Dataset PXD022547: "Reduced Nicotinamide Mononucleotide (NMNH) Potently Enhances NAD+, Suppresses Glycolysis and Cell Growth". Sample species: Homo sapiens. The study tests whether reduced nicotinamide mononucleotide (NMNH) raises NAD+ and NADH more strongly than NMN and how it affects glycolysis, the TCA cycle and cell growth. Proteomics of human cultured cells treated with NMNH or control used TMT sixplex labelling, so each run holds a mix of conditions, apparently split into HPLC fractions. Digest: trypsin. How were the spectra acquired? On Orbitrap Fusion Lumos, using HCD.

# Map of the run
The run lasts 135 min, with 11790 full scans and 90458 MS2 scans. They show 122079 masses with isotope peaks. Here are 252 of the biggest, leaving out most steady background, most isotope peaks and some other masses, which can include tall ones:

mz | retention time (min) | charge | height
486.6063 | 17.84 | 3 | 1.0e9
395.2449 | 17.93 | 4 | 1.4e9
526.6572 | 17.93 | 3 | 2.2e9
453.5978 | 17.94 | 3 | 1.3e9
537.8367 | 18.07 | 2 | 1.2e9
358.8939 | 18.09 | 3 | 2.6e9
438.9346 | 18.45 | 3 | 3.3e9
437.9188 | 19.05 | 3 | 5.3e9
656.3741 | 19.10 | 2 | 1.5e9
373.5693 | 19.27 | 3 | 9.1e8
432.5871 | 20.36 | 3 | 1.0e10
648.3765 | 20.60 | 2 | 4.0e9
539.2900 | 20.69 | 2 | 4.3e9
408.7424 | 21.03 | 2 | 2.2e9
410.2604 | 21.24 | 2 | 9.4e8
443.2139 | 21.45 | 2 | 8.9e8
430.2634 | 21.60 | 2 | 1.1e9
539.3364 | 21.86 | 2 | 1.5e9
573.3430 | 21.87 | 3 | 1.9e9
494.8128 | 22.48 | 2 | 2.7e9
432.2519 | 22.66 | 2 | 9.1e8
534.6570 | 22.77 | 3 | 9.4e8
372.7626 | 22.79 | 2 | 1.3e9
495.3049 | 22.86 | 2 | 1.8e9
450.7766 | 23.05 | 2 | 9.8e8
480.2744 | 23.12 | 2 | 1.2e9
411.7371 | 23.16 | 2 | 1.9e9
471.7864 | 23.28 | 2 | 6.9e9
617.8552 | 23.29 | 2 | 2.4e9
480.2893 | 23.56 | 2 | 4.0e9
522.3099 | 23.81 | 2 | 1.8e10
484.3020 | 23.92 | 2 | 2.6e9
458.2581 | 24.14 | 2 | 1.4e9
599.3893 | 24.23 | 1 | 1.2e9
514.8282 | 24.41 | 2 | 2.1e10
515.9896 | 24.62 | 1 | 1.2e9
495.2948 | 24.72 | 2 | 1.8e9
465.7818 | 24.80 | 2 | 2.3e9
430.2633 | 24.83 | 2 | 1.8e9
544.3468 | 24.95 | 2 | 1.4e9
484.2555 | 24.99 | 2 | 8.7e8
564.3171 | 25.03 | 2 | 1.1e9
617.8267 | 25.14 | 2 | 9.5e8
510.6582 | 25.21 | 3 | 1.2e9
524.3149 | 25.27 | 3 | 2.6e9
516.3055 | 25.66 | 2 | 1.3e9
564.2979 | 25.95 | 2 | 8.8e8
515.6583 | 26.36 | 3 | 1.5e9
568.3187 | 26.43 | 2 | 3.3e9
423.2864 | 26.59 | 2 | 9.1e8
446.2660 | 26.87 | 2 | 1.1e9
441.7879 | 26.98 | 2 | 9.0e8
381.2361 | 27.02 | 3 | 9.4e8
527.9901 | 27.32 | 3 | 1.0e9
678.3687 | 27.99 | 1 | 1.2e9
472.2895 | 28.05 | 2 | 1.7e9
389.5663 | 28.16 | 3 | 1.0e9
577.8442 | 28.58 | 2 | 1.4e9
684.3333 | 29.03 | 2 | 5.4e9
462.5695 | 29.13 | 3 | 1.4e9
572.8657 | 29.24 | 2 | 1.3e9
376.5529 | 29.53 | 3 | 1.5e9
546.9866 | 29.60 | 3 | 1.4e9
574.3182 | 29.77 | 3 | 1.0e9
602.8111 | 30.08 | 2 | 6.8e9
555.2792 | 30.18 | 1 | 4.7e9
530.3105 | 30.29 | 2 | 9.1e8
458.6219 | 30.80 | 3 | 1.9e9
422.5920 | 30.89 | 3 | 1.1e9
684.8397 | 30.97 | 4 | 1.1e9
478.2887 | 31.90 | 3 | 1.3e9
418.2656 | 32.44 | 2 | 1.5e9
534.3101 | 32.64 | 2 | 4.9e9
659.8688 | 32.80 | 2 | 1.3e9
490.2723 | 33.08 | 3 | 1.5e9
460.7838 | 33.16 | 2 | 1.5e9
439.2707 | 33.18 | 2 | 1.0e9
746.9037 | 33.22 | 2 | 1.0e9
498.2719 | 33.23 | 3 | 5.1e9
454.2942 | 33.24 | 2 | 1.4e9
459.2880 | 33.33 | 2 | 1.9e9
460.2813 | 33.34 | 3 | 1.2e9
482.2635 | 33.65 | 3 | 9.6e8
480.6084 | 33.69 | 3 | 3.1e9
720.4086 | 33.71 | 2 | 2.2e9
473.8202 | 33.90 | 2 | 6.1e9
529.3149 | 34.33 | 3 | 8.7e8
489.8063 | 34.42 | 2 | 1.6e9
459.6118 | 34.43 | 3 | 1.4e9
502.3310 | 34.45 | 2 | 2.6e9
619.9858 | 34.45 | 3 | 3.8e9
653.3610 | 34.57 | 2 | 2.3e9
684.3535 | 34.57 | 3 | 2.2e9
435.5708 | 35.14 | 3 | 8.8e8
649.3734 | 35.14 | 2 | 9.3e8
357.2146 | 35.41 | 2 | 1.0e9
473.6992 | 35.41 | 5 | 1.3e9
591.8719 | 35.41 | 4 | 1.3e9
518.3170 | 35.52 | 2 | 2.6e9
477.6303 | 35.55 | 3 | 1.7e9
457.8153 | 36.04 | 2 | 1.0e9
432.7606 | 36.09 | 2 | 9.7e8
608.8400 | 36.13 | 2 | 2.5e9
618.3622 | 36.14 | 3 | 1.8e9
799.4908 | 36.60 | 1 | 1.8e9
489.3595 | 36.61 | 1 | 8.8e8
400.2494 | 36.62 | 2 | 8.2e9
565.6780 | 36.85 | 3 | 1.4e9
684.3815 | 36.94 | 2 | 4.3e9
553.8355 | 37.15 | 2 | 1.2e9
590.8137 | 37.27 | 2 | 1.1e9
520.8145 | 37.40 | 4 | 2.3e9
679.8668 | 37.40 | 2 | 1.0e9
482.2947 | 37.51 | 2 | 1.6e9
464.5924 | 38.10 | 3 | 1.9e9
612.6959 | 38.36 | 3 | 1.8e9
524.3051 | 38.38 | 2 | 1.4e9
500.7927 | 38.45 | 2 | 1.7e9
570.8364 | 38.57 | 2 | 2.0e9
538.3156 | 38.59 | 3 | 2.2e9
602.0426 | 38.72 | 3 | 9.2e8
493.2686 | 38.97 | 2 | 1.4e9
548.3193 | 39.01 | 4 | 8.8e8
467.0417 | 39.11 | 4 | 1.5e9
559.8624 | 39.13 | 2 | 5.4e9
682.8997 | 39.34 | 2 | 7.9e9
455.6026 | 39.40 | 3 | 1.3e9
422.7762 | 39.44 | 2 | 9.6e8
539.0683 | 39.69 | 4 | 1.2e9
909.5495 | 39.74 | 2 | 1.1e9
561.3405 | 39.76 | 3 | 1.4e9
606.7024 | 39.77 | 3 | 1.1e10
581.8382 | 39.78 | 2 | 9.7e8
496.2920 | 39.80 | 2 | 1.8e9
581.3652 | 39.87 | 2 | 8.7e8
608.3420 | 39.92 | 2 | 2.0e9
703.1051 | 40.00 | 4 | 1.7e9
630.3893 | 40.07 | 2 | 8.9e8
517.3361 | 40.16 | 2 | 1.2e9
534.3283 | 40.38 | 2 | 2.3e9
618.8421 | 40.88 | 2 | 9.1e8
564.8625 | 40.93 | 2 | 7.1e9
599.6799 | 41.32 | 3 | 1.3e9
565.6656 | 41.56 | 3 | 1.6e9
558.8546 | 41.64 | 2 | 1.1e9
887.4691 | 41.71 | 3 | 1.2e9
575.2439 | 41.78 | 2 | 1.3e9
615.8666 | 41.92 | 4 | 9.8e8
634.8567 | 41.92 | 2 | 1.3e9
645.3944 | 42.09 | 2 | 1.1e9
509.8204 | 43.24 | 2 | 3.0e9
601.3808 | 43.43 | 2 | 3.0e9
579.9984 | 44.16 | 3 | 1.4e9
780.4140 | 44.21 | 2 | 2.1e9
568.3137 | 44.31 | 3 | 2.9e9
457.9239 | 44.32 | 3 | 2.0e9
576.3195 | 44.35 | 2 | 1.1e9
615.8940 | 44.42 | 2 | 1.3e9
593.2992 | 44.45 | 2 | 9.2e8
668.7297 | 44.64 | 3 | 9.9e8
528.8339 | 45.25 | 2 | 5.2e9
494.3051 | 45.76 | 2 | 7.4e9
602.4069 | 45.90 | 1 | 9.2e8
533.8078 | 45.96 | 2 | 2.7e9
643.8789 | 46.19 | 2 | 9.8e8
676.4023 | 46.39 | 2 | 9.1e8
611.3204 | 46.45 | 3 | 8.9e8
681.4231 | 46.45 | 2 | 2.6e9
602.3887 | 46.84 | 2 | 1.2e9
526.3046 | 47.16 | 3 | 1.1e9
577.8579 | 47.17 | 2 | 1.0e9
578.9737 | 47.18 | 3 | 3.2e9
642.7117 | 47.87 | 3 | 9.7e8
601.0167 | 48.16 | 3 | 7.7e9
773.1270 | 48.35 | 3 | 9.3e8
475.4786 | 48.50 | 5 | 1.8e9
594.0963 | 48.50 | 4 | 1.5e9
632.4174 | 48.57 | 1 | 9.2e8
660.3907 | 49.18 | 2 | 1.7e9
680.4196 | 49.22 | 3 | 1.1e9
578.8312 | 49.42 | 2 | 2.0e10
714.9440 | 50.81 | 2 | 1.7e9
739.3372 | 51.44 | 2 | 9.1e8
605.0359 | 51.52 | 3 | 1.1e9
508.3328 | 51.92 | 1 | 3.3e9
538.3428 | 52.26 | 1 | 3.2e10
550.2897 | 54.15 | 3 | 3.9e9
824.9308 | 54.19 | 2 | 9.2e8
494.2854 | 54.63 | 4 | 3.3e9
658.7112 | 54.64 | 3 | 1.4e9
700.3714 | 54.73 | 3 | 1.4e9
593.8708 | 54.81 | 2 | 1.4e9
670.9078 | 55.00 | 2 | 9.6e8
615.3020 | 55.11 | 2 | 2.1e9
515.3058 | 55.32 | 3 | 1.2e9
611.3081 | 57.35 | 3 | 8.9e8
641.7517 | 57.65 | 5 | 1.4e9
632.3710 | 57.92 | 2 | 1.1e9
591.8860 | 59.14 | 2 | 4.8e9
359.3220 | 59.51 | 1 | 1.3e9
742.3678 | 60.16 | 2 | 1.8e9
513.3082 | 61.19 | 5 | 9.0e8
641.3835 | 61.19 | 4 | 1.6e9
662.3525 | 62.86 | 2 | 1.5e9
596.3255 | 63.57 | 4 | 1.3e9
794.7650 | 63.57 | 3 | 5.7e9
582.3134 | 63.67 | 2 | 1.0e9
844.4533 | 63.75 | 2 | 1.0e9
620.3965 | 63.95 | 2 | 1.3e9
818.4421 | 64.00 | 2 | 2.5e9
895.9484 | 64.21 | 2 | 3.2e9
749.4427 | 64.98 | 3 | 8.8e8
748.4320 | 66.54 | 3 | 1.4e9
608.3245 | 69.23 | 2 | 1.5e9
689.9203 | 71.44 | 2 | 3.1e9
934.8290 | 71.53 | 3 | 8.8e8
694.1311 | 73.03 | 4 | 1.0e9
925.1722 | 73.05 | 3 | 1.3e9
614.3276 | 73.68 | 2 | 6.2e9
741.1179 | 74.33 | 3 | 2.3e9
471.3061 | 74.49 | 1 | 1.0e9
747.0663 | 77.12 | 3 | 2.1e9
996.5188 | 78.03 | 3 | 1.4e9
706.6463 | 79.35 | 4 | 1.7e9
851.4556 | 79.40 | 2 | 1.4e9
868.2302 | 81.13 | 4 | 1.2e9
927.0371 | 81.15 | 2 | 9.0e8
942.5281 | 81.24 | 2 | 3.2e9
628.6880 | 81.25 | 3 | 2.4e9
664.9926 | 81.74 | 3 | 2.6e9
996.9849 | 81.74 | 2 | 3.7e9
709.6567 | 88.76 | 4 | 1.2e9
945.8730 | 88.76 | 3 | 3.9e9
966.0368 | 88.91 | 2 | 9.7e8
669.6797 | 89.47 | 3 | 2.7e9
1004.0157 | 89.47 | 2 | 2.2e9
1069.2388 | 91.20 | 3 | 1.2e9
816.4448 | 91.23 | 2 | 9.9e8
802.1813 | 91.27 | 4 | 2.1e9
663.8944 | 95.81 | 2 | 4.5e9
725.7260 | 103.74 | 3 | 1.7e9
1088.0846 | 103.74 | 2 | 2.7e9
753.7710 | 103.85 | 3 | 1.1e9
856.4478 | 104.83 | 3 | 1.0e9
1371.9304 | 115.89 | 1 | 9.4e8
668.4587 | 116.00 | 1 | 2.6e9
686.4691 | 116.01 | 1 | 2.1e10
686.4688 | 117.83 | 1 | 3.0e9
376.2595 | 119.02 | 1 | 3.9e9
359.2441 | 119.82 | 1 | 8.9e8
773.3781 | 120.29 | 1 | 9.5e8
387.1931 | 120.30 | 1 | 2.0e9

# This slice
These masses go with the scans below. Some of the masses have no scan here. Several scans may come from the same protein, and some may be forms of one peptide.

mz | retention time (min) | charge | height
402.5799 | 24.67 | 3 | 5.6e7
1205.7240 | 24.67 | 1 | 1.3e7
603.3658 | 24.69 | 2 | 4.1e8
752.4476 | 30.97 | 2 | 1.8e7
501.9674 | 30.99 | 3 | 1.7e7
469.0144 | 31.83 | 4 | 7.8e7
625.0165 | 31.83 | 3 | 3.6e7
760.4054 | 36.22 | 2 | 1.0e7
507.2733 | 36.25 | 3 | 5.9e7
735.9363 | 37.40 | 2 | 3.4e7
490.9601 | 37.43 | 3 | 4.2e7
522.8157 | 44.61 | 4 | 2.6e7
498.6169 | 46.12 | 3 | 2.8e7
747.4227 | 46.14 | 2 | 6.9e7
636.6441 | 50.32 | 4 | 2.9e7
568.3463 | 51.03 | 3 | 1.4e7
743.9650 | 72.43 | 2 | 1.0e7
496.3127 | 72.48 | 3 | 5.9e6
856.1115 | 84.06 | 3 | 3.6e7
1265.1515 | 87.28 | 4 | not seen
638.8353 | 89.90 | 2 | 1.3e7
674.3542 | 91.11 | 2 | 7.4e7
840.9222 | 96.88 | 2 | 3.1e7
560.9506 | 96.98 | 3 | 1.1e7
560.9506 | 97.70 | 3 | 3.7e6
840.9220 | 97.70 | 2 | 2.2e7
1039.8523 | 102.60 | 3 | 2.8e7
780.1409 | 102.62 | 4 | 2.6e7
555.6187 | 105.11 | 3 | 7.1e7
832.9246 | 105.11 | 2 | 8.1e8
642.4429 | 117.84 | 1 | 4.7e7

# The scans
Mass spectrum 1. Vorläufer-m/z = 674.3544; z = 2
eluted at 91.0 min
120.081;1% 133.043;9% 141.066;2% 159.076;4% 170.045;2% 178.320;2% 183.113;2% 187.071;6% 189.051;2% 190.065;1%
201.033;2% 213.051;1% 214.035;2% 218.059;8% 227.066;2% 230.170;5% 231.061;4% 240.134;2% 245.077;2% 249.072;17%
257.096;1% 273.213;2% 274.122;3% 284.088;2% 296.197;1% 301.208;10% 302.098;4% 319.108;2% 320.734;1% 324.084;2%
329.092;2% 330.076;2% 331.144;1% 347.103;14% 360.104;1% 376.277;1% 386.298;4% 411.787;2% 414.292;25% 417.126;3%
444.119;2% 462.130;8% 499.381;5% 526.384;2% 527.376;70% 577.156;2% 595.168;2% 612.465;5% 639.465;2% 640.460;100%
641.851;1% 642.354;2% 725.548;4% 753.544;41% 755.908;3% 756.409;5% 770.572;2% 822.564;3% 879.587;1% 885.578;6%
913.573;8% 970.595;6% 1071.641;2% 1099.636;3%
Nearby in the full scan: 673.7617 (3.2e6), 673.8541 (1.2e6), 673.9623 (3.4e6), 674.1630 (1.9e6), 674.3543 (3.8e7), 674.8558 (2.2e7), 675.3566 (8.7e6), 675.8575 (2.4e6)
Ion assignments:
mz,ion
133.043,Imm-C(cam)
159.076,int(GE-CO)
187.071,int(GE)
190.065,int(C(cam)G-CO)
218.059,int(C(cam)G)
227.066,int(ED-H2O)
230.170,intact tag
231.061,y2-H2O
245.077,int(ED)
249.072,y2
273.213,a1
274.122,int(LC(cam))
284.088,int(GED-H2O)
301.208,b1
302.098,int(GED)
329.092,int(C(cam)GE-H2O)
331.144,int(LC(cam)G)
347.103,int(C(cam)GE)
360.104,y3-H2O
386.298,a2
414.292,b2
417.126,y4-H2O
462.130,int(C(cam)GED)
499.381,a3
527.376,b3
577.156,y5-H2O
595.168,y5
612.465,a4
640.460,b4
725.548,a5
753.544,b5
885.578,a6
913.573,b6
970.595,b7
1071.641,a8
1099.636,b8
Best hit: (tmt)-ALLLLC(cam)GEDD, probability 0.99

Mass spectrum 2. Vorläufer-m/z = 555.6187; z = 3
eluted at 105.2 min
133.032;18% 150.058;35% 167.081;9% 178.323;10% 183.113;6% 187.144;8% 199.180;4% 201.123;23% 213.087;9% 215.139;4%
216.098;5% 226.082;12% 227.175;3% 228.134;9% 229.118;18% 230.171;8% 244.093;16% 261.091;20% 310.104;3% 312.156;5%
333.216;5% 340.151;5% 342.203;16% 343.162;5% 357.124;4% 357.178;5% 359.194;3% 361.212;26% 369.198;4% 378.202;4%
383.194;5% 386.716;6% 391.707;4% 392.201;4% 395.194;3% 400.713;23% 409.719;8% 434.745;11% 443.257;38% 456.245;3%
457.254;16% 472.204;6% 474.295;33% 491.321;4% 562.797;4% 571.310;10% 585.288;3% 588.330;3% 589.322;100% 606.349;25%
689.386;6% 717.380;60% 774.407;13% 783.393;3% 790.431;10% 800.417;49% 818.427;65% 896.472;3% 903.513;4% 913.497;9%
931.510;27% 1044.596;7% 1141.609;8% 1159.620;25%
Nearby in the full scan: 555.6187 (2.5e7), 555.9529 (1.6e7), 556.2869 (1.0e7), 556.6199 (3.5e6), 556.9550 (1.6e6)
Ion assignments:
mz,ion
150.058,y1
187.144,int(TL-CO)
199.180,int(LL-CO)
201.123,int(LD-CO)
215.139,int(TL)
216.098,int(DQ-CO)
227.175,int(LL)
228.134,int(LN)
229.118,int(LD)
230.171,intact tag
244.093,int(DQ)
261.091,y2-H2O
333.216,a1
342.203,int(LLD)
343.162,int(DLN)
357.178,int(LDQ)
361.212,b1
456.245,int(LDLN)
472.204,int(DLNE)
474.295,b2
571.310,b3-H2O
589.322,b3
689.386,a4
717.380,b4
790.431,a5
800.417,b5-H2O
818.427,b5
903.513,a6
913.497,b6-H2O
931.510,b6
1044.596,b7
1141.609,b8-H2O
1159.620,b8
Best hit: (tmt)-MLDQTLLDLNEM, probability 0.99

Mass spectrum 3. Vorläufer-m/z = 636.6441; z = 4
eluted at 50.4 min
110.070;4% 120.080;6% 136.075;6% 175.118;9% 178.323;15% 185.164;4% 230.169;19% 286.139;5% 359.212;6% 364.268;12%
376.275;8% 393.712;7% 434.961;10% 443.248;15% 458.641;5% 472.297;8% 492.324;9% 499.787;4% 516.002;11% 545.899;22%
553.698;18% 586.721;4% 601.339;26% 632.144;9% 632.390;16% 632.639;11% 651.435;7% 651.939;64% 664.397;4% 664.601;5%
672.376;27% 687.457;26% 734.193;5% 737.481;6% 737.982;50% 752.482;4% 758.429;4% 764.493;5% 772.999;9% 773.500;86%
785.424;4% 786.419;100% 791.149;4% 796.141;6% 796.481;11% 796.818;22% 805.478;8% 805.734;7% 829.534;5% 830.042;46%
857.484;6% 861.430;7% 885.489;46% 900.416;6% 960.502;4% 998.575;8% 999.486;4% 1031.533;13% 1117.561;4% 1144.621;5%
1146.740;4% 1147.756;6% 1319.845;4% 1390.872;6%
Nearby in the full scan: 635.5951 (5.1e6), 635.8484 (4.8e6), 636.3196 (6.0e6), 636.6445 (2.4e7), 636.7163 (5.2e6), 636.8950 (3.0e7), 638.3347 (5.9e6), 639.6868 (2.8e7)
Ion assignments:
mz,ion
230.169,intact tag
359.212,b1
364.268,y3^3+
376.275,y1
434.961,y5^3+
458.641,y6^3+
472.297,b2
492.324,y7^3+
516.002,y8^3+
545.899,y3^2+
553.698,y9^3+
586.721,y10^3+
601.339,b3
632.144,precursor-H2O^4+
632.390,precursor-NH3^4+
632.639,precursor-NH3^4+ isotope
651.939,y5^2+
672.376,b4
687.457,y6^2+
737.982,y7^2+
758.429,a5
764.493,y8-H2O^2+
773.500,y8^2+
786.419,b5
830.042,y9^2+
885.489,b6
998.575,b7
Best hit: (tmt)-ELEANVLATAPDK(tmt)K(tmt)K(tmt), probability 0.99

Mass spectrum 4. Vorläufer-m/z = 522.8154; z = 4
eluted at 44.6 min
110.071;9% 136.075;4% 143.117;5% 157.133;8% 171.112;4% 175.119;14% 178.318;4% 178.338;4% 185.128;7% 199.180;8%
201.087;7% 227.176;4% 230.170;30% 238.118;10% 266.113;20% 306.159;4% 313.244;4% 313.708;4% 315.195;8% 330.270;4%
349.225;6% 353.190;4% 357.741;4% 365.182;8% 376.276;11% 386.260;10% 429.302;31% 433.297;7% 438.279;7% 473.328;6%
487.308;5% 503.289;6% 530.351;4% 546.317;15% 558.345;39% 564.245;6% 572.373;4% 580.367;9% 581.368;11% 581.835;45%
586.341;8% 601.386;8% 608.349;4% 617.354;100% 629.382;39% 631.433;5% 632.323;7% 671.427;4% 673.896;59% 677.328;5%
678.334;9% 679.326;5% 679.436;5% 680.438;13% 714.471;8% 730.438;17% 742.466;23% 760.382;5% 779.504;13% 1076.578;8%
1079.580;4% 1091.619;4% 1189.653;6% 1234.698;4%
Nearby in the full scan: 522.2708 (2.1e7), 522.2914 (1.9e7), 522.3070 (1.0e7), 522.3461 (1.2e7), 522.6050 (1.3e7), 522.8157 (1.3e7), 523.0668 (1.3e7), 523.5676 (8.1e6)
Ion assignments:
mz,ion
157.133,int(AL-CO)
175.119,y1
185.128,int(AL)
199.180,int(LI-CO)
201.087,int(EA)
227.176,int(LI)
230.170,intact tag
315.195,b4^2+
429.302,b2
438.279,y5^2+
487.308,int(K(tmt)E)
530.351,a3
546.317,y7^2+
558.345,b3
581.835,y8^2+
601.386,a4
608.349,y9-H2O^2+
617.354,y9^2+
629.382,b4
671.427,int(K(tmt)EAL)
673.896,y10^2+
714.471,a5
730.438,y11^2+
742.466,b5
1091.619,y7
Best hit: AK(tmt)EALIAASETLK(tmt)ER, probability 0.99

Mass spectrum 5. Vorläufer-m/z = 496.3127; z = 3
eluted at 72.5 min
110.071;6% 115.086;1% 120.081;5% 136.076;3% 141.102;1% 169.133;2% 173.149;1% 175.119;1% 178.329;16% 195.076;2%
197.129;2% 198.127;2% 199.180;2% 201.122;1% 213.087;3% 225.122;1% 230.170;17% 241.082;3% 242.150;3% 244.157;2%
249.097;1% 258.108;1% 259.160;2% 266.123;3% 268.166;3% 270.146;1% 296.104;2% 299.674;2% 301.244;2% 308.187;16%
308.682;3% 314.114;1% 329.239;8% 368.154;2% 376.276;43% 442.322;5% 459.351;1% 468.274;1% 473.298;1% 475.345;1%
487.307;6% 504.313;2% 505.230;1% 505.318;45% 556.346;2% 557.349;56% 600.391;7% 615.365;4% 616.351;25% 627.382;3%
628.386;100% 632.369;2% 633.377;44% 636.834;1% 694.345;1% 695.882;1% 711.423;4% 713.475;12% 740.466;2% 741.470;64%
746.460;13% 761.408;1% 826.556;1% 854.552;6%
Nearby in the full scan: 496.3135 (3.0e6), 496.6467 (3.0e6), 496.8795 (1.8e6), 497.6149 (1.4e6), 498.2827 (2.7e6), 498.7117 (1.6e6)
Ion assignments:
mz,ion
230.170,intact tag
242.150,int(IQ)
244.157,y2-H2O^2+
258.108,int(QE)
301.244,a1
308.187,y3-H2O^2+
308.682,y3-NH3^2+
329.239,b1
376.276,y1
442.322,b2
487.307,y2-H2O
505.318,y2
557.349,b3
600.391,a4
615.365,y3-H2O
616.351,y3-NH3
628.386,b4
633.377,y3
713.475,a5
741.470,b5
746.460,y4
826.556,a6
854.552,b6
Best hit: (tmt)-VLDAIIQEK(tmt), probability 0.99

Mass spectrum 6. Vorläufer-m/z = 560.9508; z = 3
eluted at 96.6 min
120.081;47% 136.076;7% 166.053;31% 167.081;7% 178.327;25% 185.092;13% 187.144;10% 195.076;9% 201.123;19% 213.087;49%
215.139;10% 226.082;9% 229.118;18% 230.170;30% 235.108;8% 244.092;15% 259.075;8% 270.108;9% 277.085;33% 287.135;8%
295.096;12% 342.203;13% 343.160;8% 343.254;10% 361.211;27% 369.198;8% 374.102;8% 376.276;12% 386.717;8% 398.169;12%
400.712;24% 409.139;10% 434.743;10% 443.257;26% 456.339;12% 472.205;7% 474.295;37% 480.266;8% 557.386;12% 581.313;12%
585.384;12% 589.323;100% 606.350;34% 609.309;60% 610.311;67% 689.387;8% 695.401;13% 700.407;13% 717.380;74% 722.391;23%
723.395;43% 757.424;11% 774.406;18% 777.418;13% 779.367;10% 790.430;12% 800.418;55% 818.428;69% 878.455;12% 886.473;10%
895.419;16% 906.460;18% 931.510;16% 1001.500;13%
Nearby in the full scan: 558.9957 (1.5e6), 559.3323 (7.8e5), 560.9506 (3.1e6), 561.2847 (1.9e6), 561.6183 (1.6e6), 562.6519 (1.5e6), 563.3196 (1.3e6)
Relative to scan 2, the neutral mass is about 16.00 Da heavier. Shared peaks include scan 2's b1, b2, b3, b4, b5 and b6. Moved by the same mass: that scan's y1 to 166.053.
Ion assignments:
mz,ion
166.053,y1
230.170,intact tag
277.085,y2-H2O
295.096,y2
342.203,int(LLD)
343.160,int(DLN)
361.211,b1
409.139,y3
472.205,int(DLNE)
474.295,b2
589.323,b3
689.387,a4
717.380,b4
790.430,a5
800.418,b5-H2O
818.428,b5
931.510,b6
Best hit: (tmt)-MLDQTLLDLNEM(ox), probability 0.99

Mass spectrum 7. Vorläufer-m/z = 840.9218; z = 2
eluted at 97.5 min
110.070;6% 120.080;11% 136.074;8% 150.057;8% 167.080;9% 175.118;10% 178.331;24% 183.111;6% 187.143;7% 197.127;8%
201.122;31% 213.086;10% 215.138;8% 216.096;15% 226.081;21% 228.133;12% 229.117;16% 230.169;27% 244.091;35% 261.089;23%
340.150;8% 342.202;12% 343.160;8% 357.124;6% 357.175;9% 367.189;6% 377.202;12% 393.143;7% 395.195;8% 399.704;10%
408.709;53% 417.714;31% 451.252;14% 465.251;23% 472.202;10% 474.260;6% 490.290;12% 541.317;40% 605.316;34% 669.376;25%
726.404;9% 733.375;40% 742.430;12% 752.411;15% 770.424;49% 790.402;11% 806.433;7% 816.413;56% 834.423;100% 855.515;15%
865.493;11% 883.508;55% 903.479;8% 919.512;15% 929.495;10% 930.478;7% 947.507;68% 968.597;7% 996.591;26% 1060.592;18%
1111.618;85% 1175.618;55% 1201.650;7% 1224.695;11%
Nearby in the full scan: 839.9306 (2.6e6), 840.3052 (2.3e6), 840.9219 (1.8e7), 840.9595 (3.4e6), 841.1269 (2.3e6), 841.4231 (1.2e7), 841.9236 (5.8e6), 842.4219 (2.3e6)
Against scan 2, the neutral mass is about 15.99 Da heavier. Shared peaks include scan 2's y1. Shifted by that mass: that scan's b1 to 377.202, b2 to 490.290, b3 to 605.316, b4 to 733.375, b5 to 834.423.
Ion assignments:
mz,ion
150.057,y1
230.169,intact tag
261.089,y2-H2O
342.202,int(LLD)
343.160,int(DLN)
357.175,int(LDQ)
377.202,b1
393.143,y3
472.202,int(DLNE)
490.290,b2
541.317,b3-CH4SO
605.316,b3
669.376,b4-CH4SO
733.375,b4
770.424,b5-CH4SO
806.433,a5
816.413,b5-H2O
834.423,b5
883.508,b6-CH4SO
919.512,a6
929.495,b6-H2O
930.478,b6-NH3
947.507,b6
996.591,b7-CH4SO
1060.592,b7
1111.618,b8-CH4SO
1175.618,b8
Best hit: (tmt)-M(ox)LDQTLLDLNEM, probability 0.99

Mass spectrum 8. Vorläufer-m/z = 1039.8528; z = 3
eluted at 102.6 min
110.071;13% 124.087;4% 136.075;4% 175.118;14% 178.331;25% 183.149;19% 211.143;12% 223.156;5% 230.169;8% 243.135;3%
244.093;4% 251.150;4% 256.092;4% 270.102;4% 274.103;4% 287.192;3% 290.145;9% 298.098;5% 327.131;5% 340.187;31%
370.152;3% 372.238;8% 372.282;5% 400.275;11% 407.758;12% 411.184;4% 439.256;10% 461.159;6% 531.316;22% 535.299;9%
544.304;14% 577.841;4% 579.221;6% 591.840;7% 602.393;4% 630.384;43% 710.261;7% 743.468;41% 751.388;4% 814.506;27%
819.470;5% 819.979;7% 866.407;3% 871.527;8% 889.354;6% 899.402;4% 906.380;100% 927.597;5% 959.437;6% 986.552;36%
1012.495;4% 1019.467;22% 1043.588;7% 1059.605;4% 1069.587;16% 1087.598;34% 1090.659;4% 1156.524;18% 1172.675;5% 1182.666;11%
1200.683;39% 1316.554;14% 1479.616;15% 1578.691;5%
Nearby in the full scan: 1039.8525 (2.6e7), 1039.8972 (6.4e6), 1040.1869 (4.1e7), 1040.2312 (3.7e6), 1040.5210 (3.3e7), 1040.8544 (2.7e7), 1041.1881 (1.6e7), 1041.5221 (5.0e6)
Ion assignments:
mz,ion
110.071,Imm-H
136.075,Imm-Y
175.118,y1
183.149,int(LP-CO)
211.143,int(LP)
223.156,int(HL-CO)
230.169,intact tag
243.135,int(IE)
244.093,int(AGD)
251.150,int(HL)
256.092,int(GDT-H2O)
270.102,int(C(cam)H-CO)
274.103,int(GDT)
287.192,b1
290.145,y2
298.098,int(C(cam)H)
340.187,int(PIE)
372.282,a2
400.275,b2
439.256,int(PIEV)
461.159,int(YC(cam)H)
531.316,b3
579.221,y4
602.393,a4
630.384,b4
710.261,y5
743.468,b5
814.506,b6
871.527,b7
889.354,y7-NH3
906.380,y7
959.437,y15^2+
986.552,b8
1019.467,y8
1059.605,a9
1069.587,b9-H2O
1087.598,b9
1156.524,y9
1182.666,b10-H2O
1200.683,b10
1316.554,y10
1479.616,y11
1578.691,y12
Best hit: (tmt)-GIMVLAGDTLPIEVYC(cam)HLPVMC(cam)EDR, probability 0.99

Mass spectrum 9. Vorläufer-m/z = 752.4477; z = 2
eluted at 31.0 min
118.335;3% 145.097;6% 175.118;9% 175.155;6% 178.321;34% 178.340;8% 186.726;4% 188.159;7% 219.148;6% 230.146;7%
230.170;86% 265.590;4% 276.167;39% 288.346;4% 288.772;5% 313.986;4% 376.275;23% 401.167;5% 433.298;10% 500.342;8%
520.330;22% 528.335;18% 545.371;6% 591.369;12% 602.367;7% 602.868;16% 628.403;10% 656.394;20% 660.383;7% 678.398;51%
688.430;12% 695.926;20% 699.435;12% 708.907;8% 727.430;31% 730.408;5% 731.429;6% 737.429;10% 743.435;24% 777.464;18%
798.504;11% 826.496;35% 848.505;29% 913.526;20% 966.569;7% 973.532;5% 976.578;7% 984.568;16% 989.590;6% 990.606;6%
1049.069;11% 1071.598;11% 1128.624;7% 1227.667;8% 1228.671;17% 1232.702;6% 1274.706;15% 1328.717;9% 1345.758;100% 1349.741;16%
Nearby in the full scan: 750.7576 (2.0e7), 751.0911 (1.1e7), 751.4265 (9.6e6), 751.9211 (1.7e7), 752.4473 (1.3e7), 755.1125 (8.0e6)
Ion assignments:
mz,ion
230.170,intact tag
376.275,y1
433.298,y2
500.342,a3
520.330,y3
528.335,b3
591.369,y4
628.403,a4
656.394,b4
660.383,y5-H2O
678.398,y5
695.926,y10^2+
699.435,a5
727.430,b5
777.464,y6
798.504,a6
826.496,b6
848.505,y7
913.526,b7
984.568,b8
1071.598,b9
1128.624,b10
Best hit: (ac)-AGK(tmt)QAVSASGK(tmt), probability 0.99

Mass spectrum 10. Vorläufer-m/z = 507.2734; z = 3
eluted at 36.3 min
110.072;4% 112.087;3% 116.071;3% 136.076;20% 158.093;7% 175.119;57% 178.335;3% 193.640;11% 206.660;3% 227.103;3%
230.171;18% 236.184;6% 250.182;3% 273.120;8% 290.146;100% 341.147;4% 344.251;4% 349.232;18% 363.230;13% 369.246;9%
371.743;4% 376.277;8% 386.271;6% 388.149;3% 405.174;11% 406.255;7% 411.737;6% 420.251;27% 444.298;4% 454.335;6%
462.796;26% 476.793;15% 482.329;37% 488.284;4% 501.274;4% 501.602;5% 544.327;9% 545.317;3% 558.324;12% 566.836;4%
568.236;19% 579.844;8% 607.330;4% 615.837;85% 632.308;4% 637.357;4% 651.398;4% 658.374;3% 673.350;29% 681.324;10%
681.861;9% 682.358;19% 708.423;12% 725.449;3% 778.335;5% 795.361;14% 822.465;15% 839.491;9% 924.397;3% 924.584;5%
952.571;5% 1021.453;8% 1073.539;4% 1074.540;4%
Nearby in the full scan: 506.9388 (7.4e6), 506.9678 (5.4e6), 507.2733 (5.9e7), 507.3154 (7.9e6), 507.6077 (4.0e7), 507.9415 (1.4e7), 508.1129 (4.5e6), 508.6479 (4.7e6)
Ion assignments:
mz,ion
112.087,Imm-R-NH3
136.076,Imm-Y
158.093,y1-NH3
175.119,y1
193.640,b1^2+
227.103,int(PE)
230.171,intact tag
250.182,b2^2+
273.120,y2-NH3
290.146,y2
341.147,int(PEN)
363.230,b4^2+
386.271,b1
388.149,y3-NH3
405.174,y3
411.737,b5-NH3^2+
420.251,b5^2+
476.793,b6^2+
482.329,b2-NH3
501.274,precursor-H2O^3+
501.602,precursor-NH3^3+
558.324,b7^2+
568.236,y4
607.330,b8-NH3^2+
615.837,b8^2+
673.350,b9^2+
681.324,y5
708.423,b4-NH3
725.449,b4
778.335,y6-NH3
795.361,y6
822.465,b5-NH3
839.491,b5
924.397,y7
924.584,a6
952.571,b6
1021.453,y8
Best hit: (tmt)-RLPENLYN(deam)DR, probability 0.99

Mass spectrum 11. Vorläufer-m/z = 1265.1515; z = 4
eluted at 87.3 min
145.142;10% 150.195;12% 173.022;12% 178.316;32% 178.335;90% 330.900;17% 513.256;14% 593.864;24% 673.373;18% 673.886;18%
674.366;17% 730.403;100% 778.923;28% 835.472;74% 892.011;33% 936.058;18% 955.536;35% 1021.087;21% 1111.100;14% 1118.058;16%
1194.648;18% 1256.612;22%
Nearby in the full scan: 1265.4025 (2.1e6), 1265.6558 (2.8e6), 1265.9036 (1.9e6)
Ion assignments: no assignments
Best hit: unidentified

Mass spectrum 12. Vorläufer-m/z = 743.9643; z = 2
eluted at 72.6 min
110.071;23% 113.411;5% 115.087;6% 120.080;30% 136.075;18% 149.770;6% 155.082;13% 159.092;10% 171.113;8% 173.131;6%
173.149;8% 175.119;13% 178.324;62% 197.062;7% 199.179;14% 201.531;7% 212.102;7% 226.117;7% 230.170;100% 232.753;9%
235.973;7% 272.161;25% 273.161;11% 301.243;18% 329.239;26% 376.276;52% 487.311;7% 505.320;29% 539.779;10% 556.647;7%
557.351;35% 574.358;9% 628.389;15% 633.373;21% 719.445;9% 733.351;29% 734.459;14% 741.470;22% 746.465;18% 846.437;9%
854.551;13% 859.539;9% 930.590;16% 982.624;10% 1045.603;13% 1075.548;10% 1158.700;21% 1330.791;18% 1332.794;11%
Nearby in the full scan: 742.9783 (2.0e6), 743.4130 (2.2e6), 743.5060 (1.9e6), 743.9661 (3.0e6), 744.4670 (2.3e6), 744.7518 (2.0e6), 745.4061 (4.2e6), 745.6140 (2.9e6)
The same neutral mass as scan 5, in a different charge state and at about the same time. The peaks in common include that scan's b3, b4, b5, b6, y1, y2, y3 and y4.
Ion assignments:
mz,ion
230.170,intact tag
301.243,a1
329.239,b1
376.276,y1
487.311,y2-H2O
505.320,y2
557.351,b3
628.389,b4
633.373,y3
741.470,b5
746.465,y4
854.551,b6
859.539,y5
930.590,y6
982.624,b7
1045.603,y7
1158.700,y8
Best hit: (tmt)-VLDAIIQEK(tmt), probability 0.99

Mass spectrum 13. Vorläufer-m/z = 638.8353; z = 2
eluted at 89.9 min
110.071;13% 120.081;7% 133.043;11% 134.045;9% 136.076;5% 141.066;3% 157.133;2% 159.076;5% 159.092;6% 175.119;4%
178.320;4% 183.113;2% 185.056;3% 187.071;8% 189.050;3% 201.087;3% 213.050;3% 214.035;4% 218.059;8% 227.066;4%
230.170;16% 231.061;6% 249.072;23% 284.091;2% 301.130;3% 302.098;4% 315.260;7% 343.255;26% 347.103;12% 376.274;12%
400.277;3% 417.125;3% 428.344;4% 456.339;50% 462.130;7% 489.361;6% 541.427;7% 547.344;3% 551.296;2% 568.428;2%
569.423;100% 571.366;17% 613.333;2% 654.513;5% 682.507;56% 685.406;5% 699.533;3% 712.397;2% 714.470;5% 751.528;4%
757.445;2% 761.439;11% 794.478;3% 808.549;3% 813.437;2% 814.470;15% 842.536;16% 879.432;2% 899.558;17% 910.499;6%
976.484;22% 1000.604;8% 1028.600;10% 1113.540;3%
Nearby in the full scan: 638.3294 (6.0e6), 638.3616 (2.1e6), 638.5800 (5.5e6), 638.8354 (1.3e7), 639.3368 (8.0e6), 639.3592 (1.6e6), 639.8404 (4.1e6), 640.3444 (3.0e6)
Compared with scan 1, the neutral mass is about 71.04 Da lighter. The peaks in common include that scan's y2. Shifted by that mass: that scan's b2 to 343.255 (b1 here), b3 to 456.339 (b2 here), b4 to 569.423 (b3 here), b5 to 682.507 (b4 here), b6 to 842.536 (b5 here).
Ion assignments:
mz,ion
133.043,Imm-C(cam)
134.045,y1
159.076,int(GE-CO)
187.071,int(GE)
218.059,int(C(cam)G)
230.170,intact tag
231.061,y2-H2O
249.072,y2
302.098,int(GED)
315.260,a1
343.255,b1
347.103,int(C(cam)GE)
417.125,y4-H2O
428.344,a2
456.339,b2
462.130,int(C(cam)GED)
541.427,a3
569.423,b3
654.513,a4
682.507,b4
842.536,b5
899.558,b6
1000.604,a7
1028.600,b7
Best hit: (tmt)-LLLLC(cam)GEDD, probability 0.99

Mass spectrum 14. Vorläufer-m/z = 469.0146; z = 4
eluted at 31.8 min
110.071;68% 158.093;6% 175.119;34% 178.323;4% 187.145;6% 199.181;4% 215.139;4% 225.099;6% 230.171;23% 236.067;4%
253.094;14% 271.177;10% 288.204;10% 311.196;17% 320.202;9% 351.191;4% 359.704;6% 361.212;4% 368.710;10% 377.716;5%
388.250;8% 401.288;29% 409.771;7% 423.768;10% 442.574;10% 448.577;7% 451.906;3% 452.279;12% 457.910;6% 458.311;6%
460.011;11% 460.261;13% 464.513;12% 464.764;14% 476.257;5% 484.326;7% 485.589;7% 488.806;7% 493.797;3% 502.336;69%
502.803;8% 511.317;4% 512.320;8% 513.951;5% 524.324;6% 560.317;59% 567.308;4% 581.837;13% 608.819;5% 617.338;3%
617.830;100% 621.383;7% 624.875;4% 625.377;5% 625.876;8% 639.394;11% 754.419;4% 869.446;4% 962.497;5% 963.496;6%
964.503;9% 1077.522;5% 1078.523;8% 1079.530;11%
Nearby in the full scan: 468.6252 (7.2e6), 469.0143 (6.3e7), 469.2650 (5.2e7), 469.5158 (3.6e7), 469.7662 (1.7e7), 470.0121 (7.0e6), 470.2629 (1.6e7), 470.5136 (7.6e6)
Ion assignments:
mz,ion
110.071,Imm-H
158.093,y1-NH3
175.119,y1
187.145,int(TL-CO)
215.139,int(TL)
225.099,int(DH-CO)
230.171,intact tag
253.094,int(DH)
271.177,y2-NH3
288.204,y2
311.196,y5-H2O^2+
320.202,y5^2+
361.212,b1
368.710,y6-H2O^2+
377.716,y6^2+
388.250,b3^2+
401.288,y3
423.768,b4^2+
452.279,b5^2+
457.910,b9^3+
464.513,precursor-H2O^4+
464.764,precursor-NH3^4+
484.326,y4-H2O
493.797,b6-H2O^2+
502.336,y4
502.803,b6^2+
560.317,b7^2+
608.819,b8-H2O^2+
617.830,b8^2+
621.383,y5-H2O
639.394,y5
754.419,y6
869.446,y7
Best hit: (tmt)-MK(tmt)GAGTDDHTLIR, probability 0.99

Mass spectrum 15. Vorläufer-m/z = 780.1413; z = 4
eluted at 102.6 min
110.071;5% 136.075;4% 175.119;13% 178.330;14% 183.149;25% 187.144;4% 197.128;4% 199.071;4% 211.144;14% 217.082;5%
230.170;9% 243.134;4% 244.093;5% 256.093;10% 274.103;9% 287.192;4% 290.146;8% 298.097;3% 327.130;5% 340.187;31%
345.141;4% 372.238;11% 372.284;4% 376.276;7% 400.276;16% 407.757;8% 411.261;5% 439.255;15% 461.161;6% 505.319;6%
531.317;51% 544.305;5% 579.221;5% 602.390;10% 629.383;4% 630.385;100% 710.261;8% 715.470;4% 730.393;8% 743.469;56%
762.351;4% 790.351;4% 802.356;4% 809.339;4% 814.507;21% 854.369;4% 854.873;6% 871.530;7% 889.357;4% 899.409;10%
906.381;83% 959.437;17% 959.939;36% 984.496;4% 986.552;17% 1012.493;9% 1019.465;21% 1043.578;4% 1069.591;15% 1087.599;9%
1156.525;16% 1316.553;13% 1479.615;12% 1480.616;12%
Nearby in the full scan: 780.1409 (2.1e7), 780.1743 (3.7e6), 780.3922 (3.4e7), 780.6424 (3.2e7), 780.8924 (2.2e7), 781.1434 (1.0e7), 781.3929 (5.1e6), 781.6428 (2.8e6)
Same neutral mass as scan 8, at another charge and at about the same time. Recurring here: that scan's y4, y5, y7, y8, y9, y10, y11 and y15^2+.
Ion assignments:
mz,ion
110.071,Imm-H
136.075,Imm-Y
175.119,y1
183.149,int(LP-CO)
197.128,int(PV)
199.071,int(DT-H2O)
211.144,int(LP)
217.082,int(DT)
230.170,intact tag
243.134,int(IE)
244.093,int(AGD)
256.093,int(GDT-H2O)
274.103,int(GDT)
287.192,b1
290.146,y2
298.097,int(C(cam)H)
340.187,int(PIE)
345.141,int(AGDT)
372.284,a2
400.276,b2
439.255,int(PIEV)
461.161,int(YC(cam)H)
531.317,b3
579.221,y4
602.390,a4
630.385,b4
710.261,y5
715.470,a5
743.469,b5
762.351,int(PIEVYC(cam))
814.507,b6
854.369,y13^2+
854.873,y13^2+ isotope
871.530,b7
889.357,y7-NH3
906.381,y7
959.437,y15^2+
959.939,y15^2+ isotope
986.552,b8
1019.465,y8
1069.591,b9-H2O
1087.599,b9
1156.525,y9
1316.553,y10
1479.615,y11
1480.616,y11 isotope
Best hit: (tmt)-GIMVLAGDTLPIEVYC(cam)HLPVMC(cam)EDR, probability 0.99

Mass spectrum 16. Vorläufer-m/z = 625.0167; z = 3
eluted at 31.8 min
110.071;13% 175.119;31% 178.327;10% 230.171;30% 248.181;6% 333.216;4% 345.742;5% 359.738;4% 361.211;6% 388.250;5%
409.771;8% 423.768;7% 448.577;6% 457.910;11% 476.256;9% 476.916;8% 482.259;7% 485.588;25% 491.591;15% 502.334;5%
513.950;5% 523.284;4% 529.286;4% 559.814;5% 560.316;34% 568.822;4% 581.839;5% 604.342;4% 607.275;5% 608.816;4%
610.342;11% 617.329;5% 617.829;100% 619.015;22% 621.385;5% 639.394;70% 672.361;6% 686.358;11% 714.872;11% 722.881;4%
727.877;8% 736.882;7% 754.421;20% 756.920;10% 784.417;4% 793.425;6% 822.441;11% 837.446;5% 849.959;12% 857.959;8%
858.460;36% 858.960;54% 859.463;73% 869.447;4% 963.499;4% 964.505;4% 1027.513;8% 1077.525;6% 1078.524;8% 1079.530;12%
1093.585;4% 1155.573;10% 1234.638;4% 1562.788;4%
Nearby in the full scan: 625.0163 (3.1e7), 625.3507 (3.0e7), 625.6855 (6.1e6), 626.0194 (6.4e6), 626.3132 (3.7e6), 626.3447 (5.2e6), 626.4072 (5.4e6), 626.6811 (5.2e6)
Same neutral mass as scan 14, in a different charge state and at about the same time. Shared peaks include that scan's b4^2+, b7^2+, b8^2+, y1, y4, y5, y6 and y7.
Ion assignments:
mz,ion
110.071,Imm-H
175.119,y1
230.171,intact tag
333.216,a1
359.738,b2^2+
361.211,b1
388.250,b3^2+
423.768,b4^2+
502.334,y4
560.316,b7^2+
617.829,b8^2+
619.015,precursor-H2O^3+
621.385,y5-H2O
639.394,y5
686.358,b9^2+
727.877,b10-H2O^2+
736.882,b10^2+
754.421,y6
756.920,y12^2+
784.417,b11-H2O^2+
793.425,b11^2+
849.959,b12^2+
869.447,y7
1027.513,y9
1155.573,y11
Best hit: (tmt)-MK(tmt)GAGTDDHTLIR, probability 0.99

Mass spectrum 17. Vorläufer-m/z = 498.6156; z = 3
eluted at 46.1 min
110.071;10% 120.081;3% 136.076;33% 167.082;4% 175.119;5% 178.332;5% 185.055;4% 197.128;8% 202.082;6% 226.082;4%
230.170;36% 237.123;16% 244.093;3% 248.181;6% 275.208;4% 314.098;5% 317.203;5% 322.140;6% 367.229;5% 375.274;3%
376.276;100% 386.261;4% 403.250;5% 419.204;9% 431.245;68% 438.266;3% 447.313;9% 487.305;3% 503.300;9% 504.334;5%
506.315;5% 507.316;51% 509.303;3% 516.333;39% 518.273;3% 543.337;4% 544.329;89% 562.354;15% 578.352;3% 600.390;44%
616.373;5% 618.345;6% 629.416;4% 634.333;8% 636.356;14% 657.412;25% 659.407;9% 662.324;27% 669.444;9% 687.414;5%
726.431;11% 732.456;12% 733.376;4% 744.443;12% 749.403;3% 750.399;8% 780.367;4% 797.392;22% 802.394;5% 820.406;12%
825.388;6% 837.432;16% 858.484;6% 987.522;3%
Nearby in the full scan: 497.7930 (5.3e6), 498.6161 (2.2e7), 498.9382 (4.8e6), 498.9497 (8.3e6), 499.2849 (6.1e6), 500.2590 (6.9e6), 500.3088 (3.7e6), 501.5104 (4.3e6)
Ion assignments:
mz,ion
202.082,int(SN)
226.082,int(NE-H2O)
230.170,intact tag
244.093,int(NE)
317.203,b1
376.276,y1
403.250,a2
431.245,b2
507.316,y2
516.333,a3
544.329,b3
618.345,y3-H2O
629.416,a4
636.356,y3
657.412,b4
726.431,b5-H2O
733.376,y4-NH3
744.443,b5
750.399,y4
820.406,y5-NH3
837.432,y5
858.484,b6
987.522,b7
Best hit: (tmt)-SNILSNEMK(tmt), probability 0.99

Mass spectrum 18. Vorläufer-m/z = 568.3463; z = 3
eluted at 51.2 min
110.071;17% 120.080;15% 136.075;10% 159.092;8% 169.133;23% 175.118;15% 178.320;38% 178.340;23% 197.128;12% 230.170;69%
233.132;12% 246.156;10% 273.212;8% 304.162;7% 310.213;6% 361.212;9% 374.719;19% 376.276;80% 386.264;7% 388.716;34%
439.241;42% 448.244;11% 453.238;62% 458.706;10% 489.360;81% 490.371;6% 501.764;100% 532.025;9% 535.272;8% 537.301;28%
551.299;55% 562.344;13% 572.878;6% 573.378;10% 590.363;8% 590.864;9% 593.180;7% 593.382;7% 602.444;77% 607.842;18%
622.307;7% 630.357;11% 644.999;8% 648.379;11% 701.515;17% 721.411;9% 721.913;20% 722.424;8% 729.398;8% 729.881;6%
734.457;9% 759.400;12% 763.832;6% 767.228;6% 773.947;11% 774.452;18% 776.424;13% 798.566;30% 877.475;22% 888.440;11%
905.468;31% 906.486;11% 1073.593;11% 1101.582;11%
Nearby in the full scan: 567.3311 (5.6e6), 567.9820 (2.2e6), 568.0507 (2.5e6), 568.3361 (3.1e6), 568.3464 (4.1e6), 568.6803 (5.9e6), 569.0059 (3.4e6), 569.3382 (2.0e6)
Ion assignments:
mz,ion
120.080,Imm-F
169.133,int(PV-CO)
197.128,int(PV)
230.170,intact tag
310.213,int(PVL)
376.276,y1
388.716,b5^2+
453.238,b6^2+
489.360,y2
501.764,b7^2+
551.299,b8^2+
562.344,precursor-H2O^3+
602.444,y3
607.842,b9^2+
630.357,b4-NH3
701.515,y4
759.400,b5-NH3
776.424,b5
798.566,y5
877.475,a6
888.440,b6-NH3
905.468,b6
1073.593,a8
1101.582,b8
Best hit: (tmt)-RGGFEEPVLLK(tmt), probability 0.99

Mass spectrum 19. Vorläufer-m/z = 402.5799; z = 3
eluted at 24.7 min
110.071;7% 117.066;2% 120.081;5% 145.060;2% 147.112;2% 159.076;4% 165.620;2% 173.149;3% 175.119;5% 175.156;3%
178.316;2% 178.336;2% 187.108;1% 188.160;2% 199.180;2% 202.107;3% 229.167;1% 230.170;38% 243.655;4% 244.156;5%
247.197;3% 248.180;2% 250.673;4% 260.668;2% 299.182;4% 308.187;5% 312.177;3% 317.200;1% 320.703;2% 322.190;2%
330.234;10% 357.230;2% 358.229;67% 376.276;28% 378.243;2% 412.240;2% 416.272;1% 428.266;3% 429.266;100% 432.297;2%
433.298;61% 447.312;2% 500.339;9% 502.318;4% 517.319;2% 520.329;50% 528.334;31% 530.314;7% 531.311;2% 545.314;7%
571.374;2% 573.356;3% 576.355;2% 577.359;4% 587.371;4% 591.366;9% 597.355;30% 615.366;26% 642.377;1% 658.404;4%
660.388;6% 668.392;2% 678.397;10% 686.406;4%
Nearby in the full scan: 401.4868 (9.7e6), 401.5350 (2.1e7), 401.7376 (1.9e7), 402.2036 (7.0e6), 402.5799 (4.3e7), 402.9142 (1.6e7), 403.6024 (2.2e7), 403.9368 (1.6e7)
Compared with scan 9, the neutral mass is about 298.16 Da lighter. The peaks in common include scan 9's y1, y2, y3, y4 and y5. Shifted by that mass: scan 9's b4 to 358.229 (b1 here), b5 to 429.266 (b2 here), b6 to 528.334 (b3 here), b7 to 615.366 (b4 here), b8 to 686.406 (b5 here).
Ion assignments:
mz,ion
117.066,int(SG-CO)
145.060,int(SG)
159.076,int(SA)
187.108,int(VS)
230.170,intact tag
260.668,y3^2+
330.234,a1
358.229,b1
376.276,y1
412.240,b2-NH3
416.272,y2-NH3
429.266,b2
433.298,y2
500.339,a3
502.318,y3-H2O
520.329,y3
528.334,b3
573.356,y4-H2O
587.371,a4
591.366,y4
597.355,b4-H2O
615.366,b4
658.404,a5
660.388,y5-H2O
668.392,b5-H2O
678.397,y5
686.406,b5
Best hit: (tmt)-QAVSASGK(tmt), probability 0.99

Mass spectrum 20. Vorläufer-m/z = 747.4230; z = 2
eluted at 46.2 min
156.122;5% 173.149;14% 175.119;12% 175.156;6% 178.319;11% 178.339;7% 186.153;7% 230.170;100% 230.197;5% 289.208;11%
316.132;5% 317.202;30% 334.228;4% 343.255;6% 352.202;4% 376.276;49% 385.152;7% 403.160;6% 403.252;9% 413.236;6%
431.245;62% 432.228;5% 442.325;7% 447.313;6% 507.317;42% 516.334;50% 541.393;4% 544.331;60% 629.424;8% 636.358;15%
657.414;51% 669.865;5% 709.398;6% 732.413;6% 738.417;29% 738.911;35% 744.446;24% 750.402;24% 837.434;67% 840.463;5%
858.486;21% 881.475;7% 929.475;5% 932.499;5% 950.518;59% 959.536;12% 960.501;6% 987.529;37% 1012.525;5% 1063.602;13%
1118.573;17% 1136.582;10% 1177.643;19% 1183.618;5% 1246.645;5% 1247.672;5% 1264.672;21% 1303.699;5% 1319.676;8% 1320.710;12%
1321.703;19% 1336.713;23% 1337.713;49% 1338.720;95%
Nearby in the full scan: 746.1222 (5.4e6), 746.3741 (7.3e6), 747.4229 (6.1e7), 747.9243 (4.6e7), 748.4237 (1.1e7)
Same neutral mass as scan 17, in a different charge state and at about the same time. Shared peaks include scan 17's b5, b6, b7, y1, y2, y3, y4 and y5.
Ion assignments:
mz,ion
230.170,intact tag
289.208,a1
317.202,b1
376.276,y1
403.252,a2
413.236,b2-H2O
431.245,b2
507.317,y2
516.334,a3
544.331,b3
636.358,y3
657.414,b4
738.417,precursor-H2O^2+
738.911,precursor-NH3^2+
744.446,b5
750.402,y4
837.434,y5
858.486,b6
932.499,y6-H2O
950.518,y6
959.536,a7
987.529,b7
1063.602,y7
1118.573,b8
1177.643,y8
Best hit: (tmt)-SNILSNEMK(tmt), probability 0.99

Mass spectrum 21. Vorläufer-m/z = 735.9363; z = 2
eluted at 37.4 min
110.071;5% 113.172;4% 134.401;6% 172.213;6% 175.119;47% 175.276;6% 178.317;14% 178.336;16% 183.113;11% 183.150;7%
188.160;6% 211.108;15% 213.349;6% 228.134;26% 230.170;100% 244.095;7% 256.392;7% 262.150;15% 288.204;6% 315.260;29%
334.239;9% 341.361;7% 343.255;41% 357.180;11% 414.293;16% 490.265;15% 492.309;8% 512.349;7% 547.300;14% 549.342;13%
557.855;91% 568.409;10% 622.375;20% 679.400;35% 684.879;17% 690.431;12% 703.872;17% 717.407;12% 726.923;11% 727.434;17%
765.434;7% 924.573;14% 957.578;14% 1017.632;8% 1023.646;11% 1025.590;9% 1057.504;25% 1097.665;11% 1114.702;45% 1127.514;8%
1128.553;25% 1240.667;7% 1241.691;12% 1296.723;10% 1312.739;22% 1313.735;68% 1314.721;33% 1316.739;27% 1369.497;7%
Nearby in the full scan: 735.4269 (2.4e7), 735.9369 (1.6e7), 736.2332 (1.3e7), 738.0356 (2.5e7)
Ion assignments:
mz,ion
175.119,y1
211.108,b2-NH3
228.134,b2
230.170,intact tag
357.180,b3
547.300,y4
549.342,y7-NH3^2+
557.855,y7^2+
622.375,y8^2+
679.400,y9^2+
726.923,precursor-H2O^2+
727.434,precursor-NH3^2+
924.573,b6
1017.632,y6
1023.646,b7
1097.665,y7-NH3
1114.702,y7
Best hit: LNEPIK(tmt)VLC(cam)R, probability 0.98

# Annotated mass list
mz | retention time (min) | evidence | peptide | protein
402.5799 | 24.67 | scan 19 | (tmt)-QAVSASGK(tmt) | UQCRB
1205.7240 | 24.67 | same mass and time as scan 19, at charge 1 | (tmt)-QAVSASGK(tmt) | UQCRB
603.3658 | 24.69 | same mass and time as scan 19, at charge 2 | (tmt)-QAVSASGK(tmt) | UQCRB
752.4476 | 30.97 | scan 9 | (ac)-AGK(tmt)QAVSASGK(tmt) | UQCRB
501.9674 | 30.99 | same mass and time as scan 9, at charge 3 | (ac)-AGK(tmt)QAVSASGK(tmt) | UQCRB
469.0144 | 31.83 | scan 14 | (tmt)-MK(tmt)GAGTDDHTLIR | ANXA5
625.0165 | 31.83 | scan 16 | (tmt)-MK(tmt)GAGTDDHTLIR | ANXA5
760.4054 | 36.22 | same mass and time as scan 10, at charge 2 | (tmt)-RLPENLYN(deam)DR | UQCRB
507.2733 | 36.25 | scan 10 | (tmt)-RLPENLYN(deam)DR | UQCRB
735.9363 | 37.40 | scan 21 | LNEPIK(tmt)VLC(cam)R | SMC4
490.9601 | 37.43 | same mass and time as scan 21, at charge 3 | LNEPIK(tmt)VLC(cam)R | SMC4
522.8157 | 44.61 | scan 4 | AK(tmt)EALIAASETLK(tmt)ER | SMC4
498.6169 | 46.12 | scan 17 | (tmt)-SNILSNEMK(tmt) | SMC4
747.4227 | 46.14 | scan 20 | (tmt)-SNILSNEMK(tmt) | SMC4
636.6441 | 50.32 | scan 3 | (tmt)-ELEANVLATAPDK(tmt)K(tmt)K(tmt) | SMC4
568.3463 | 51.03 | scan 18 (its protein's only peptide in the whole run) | (tmt)-RGGFEEPVLLK(tmt) | SAMHD1 (rests on one peptide)
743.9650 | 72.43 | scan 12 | (tmt)-VLDAIIQEK(tmt) | SMC4
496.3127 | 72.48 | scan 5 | (tmt)-VLDAIIQEK(tmt) | SMC4
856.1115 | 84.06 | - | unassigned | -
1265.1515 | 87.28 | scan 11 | unassigned | -
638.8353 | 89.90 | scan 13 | (tmt)-LLLLC(cam)GEDD | ANXA5
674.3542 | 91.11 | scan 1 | (tmt)-ALLLLC(cam)GEDD | ANXA5
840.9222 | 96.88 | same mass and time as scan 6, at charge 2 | (tmt)-MLDQTLLDLNEM(ox) | TPM3
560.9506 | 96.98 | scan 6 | (tmt)-MLDQTLLDLNEM(ox) | TPM3
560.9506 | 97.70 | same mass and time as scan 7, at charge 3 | (tmt)-M(ox)LDQTLLDLNEM | TPM3
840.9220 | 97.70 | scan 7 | (tmt)-M(ox)LDQTLLDLNEM | TPM3
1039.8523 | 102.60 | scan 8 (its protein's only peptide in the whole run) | (tmt)-GIMVLAGDTLPIEVYC(cam)HLPVMC(cam)EDR | NHP2 (rests on one peptide)
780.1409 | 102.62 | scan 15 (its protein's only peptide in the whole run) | (tmt)-GIMVLAGDTLPIEVYC(cam)HLPVMC(cam)EDR | NHP2 (rests on one peptide)
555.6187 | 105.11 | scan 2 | (tmt)-MLDQTLLDLNEM | TPM3
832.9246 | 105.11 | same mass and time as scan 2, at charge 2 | (tmt)-MLDQTLLDLNEM | TPM3
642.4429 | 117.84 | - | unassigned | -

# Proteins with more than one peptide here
- Scans 1, 13, 14 and 16: 3 peptides of Annexin A5 (ANXA5, P08758). These scans cover residues 259-271 and 311-320 of its 320 residues.
- Scans 3, 4, 5, 12, 17, 20 and 21: 5 peptides of Structural maintenance of chromosomes protein 4 (SMC4, Q9NTJ3). These scans cover residues 263-272, 355-363, 523-537, 599-607 and 841-855 of its 1288 residues.
- Scans 9, 10 and 19: 3 peptides of Cytochrome b-c1 complex subunit 7 (UQCRB, P14927). These scans cover residues 2-12 and 50-59 of its 111 residues.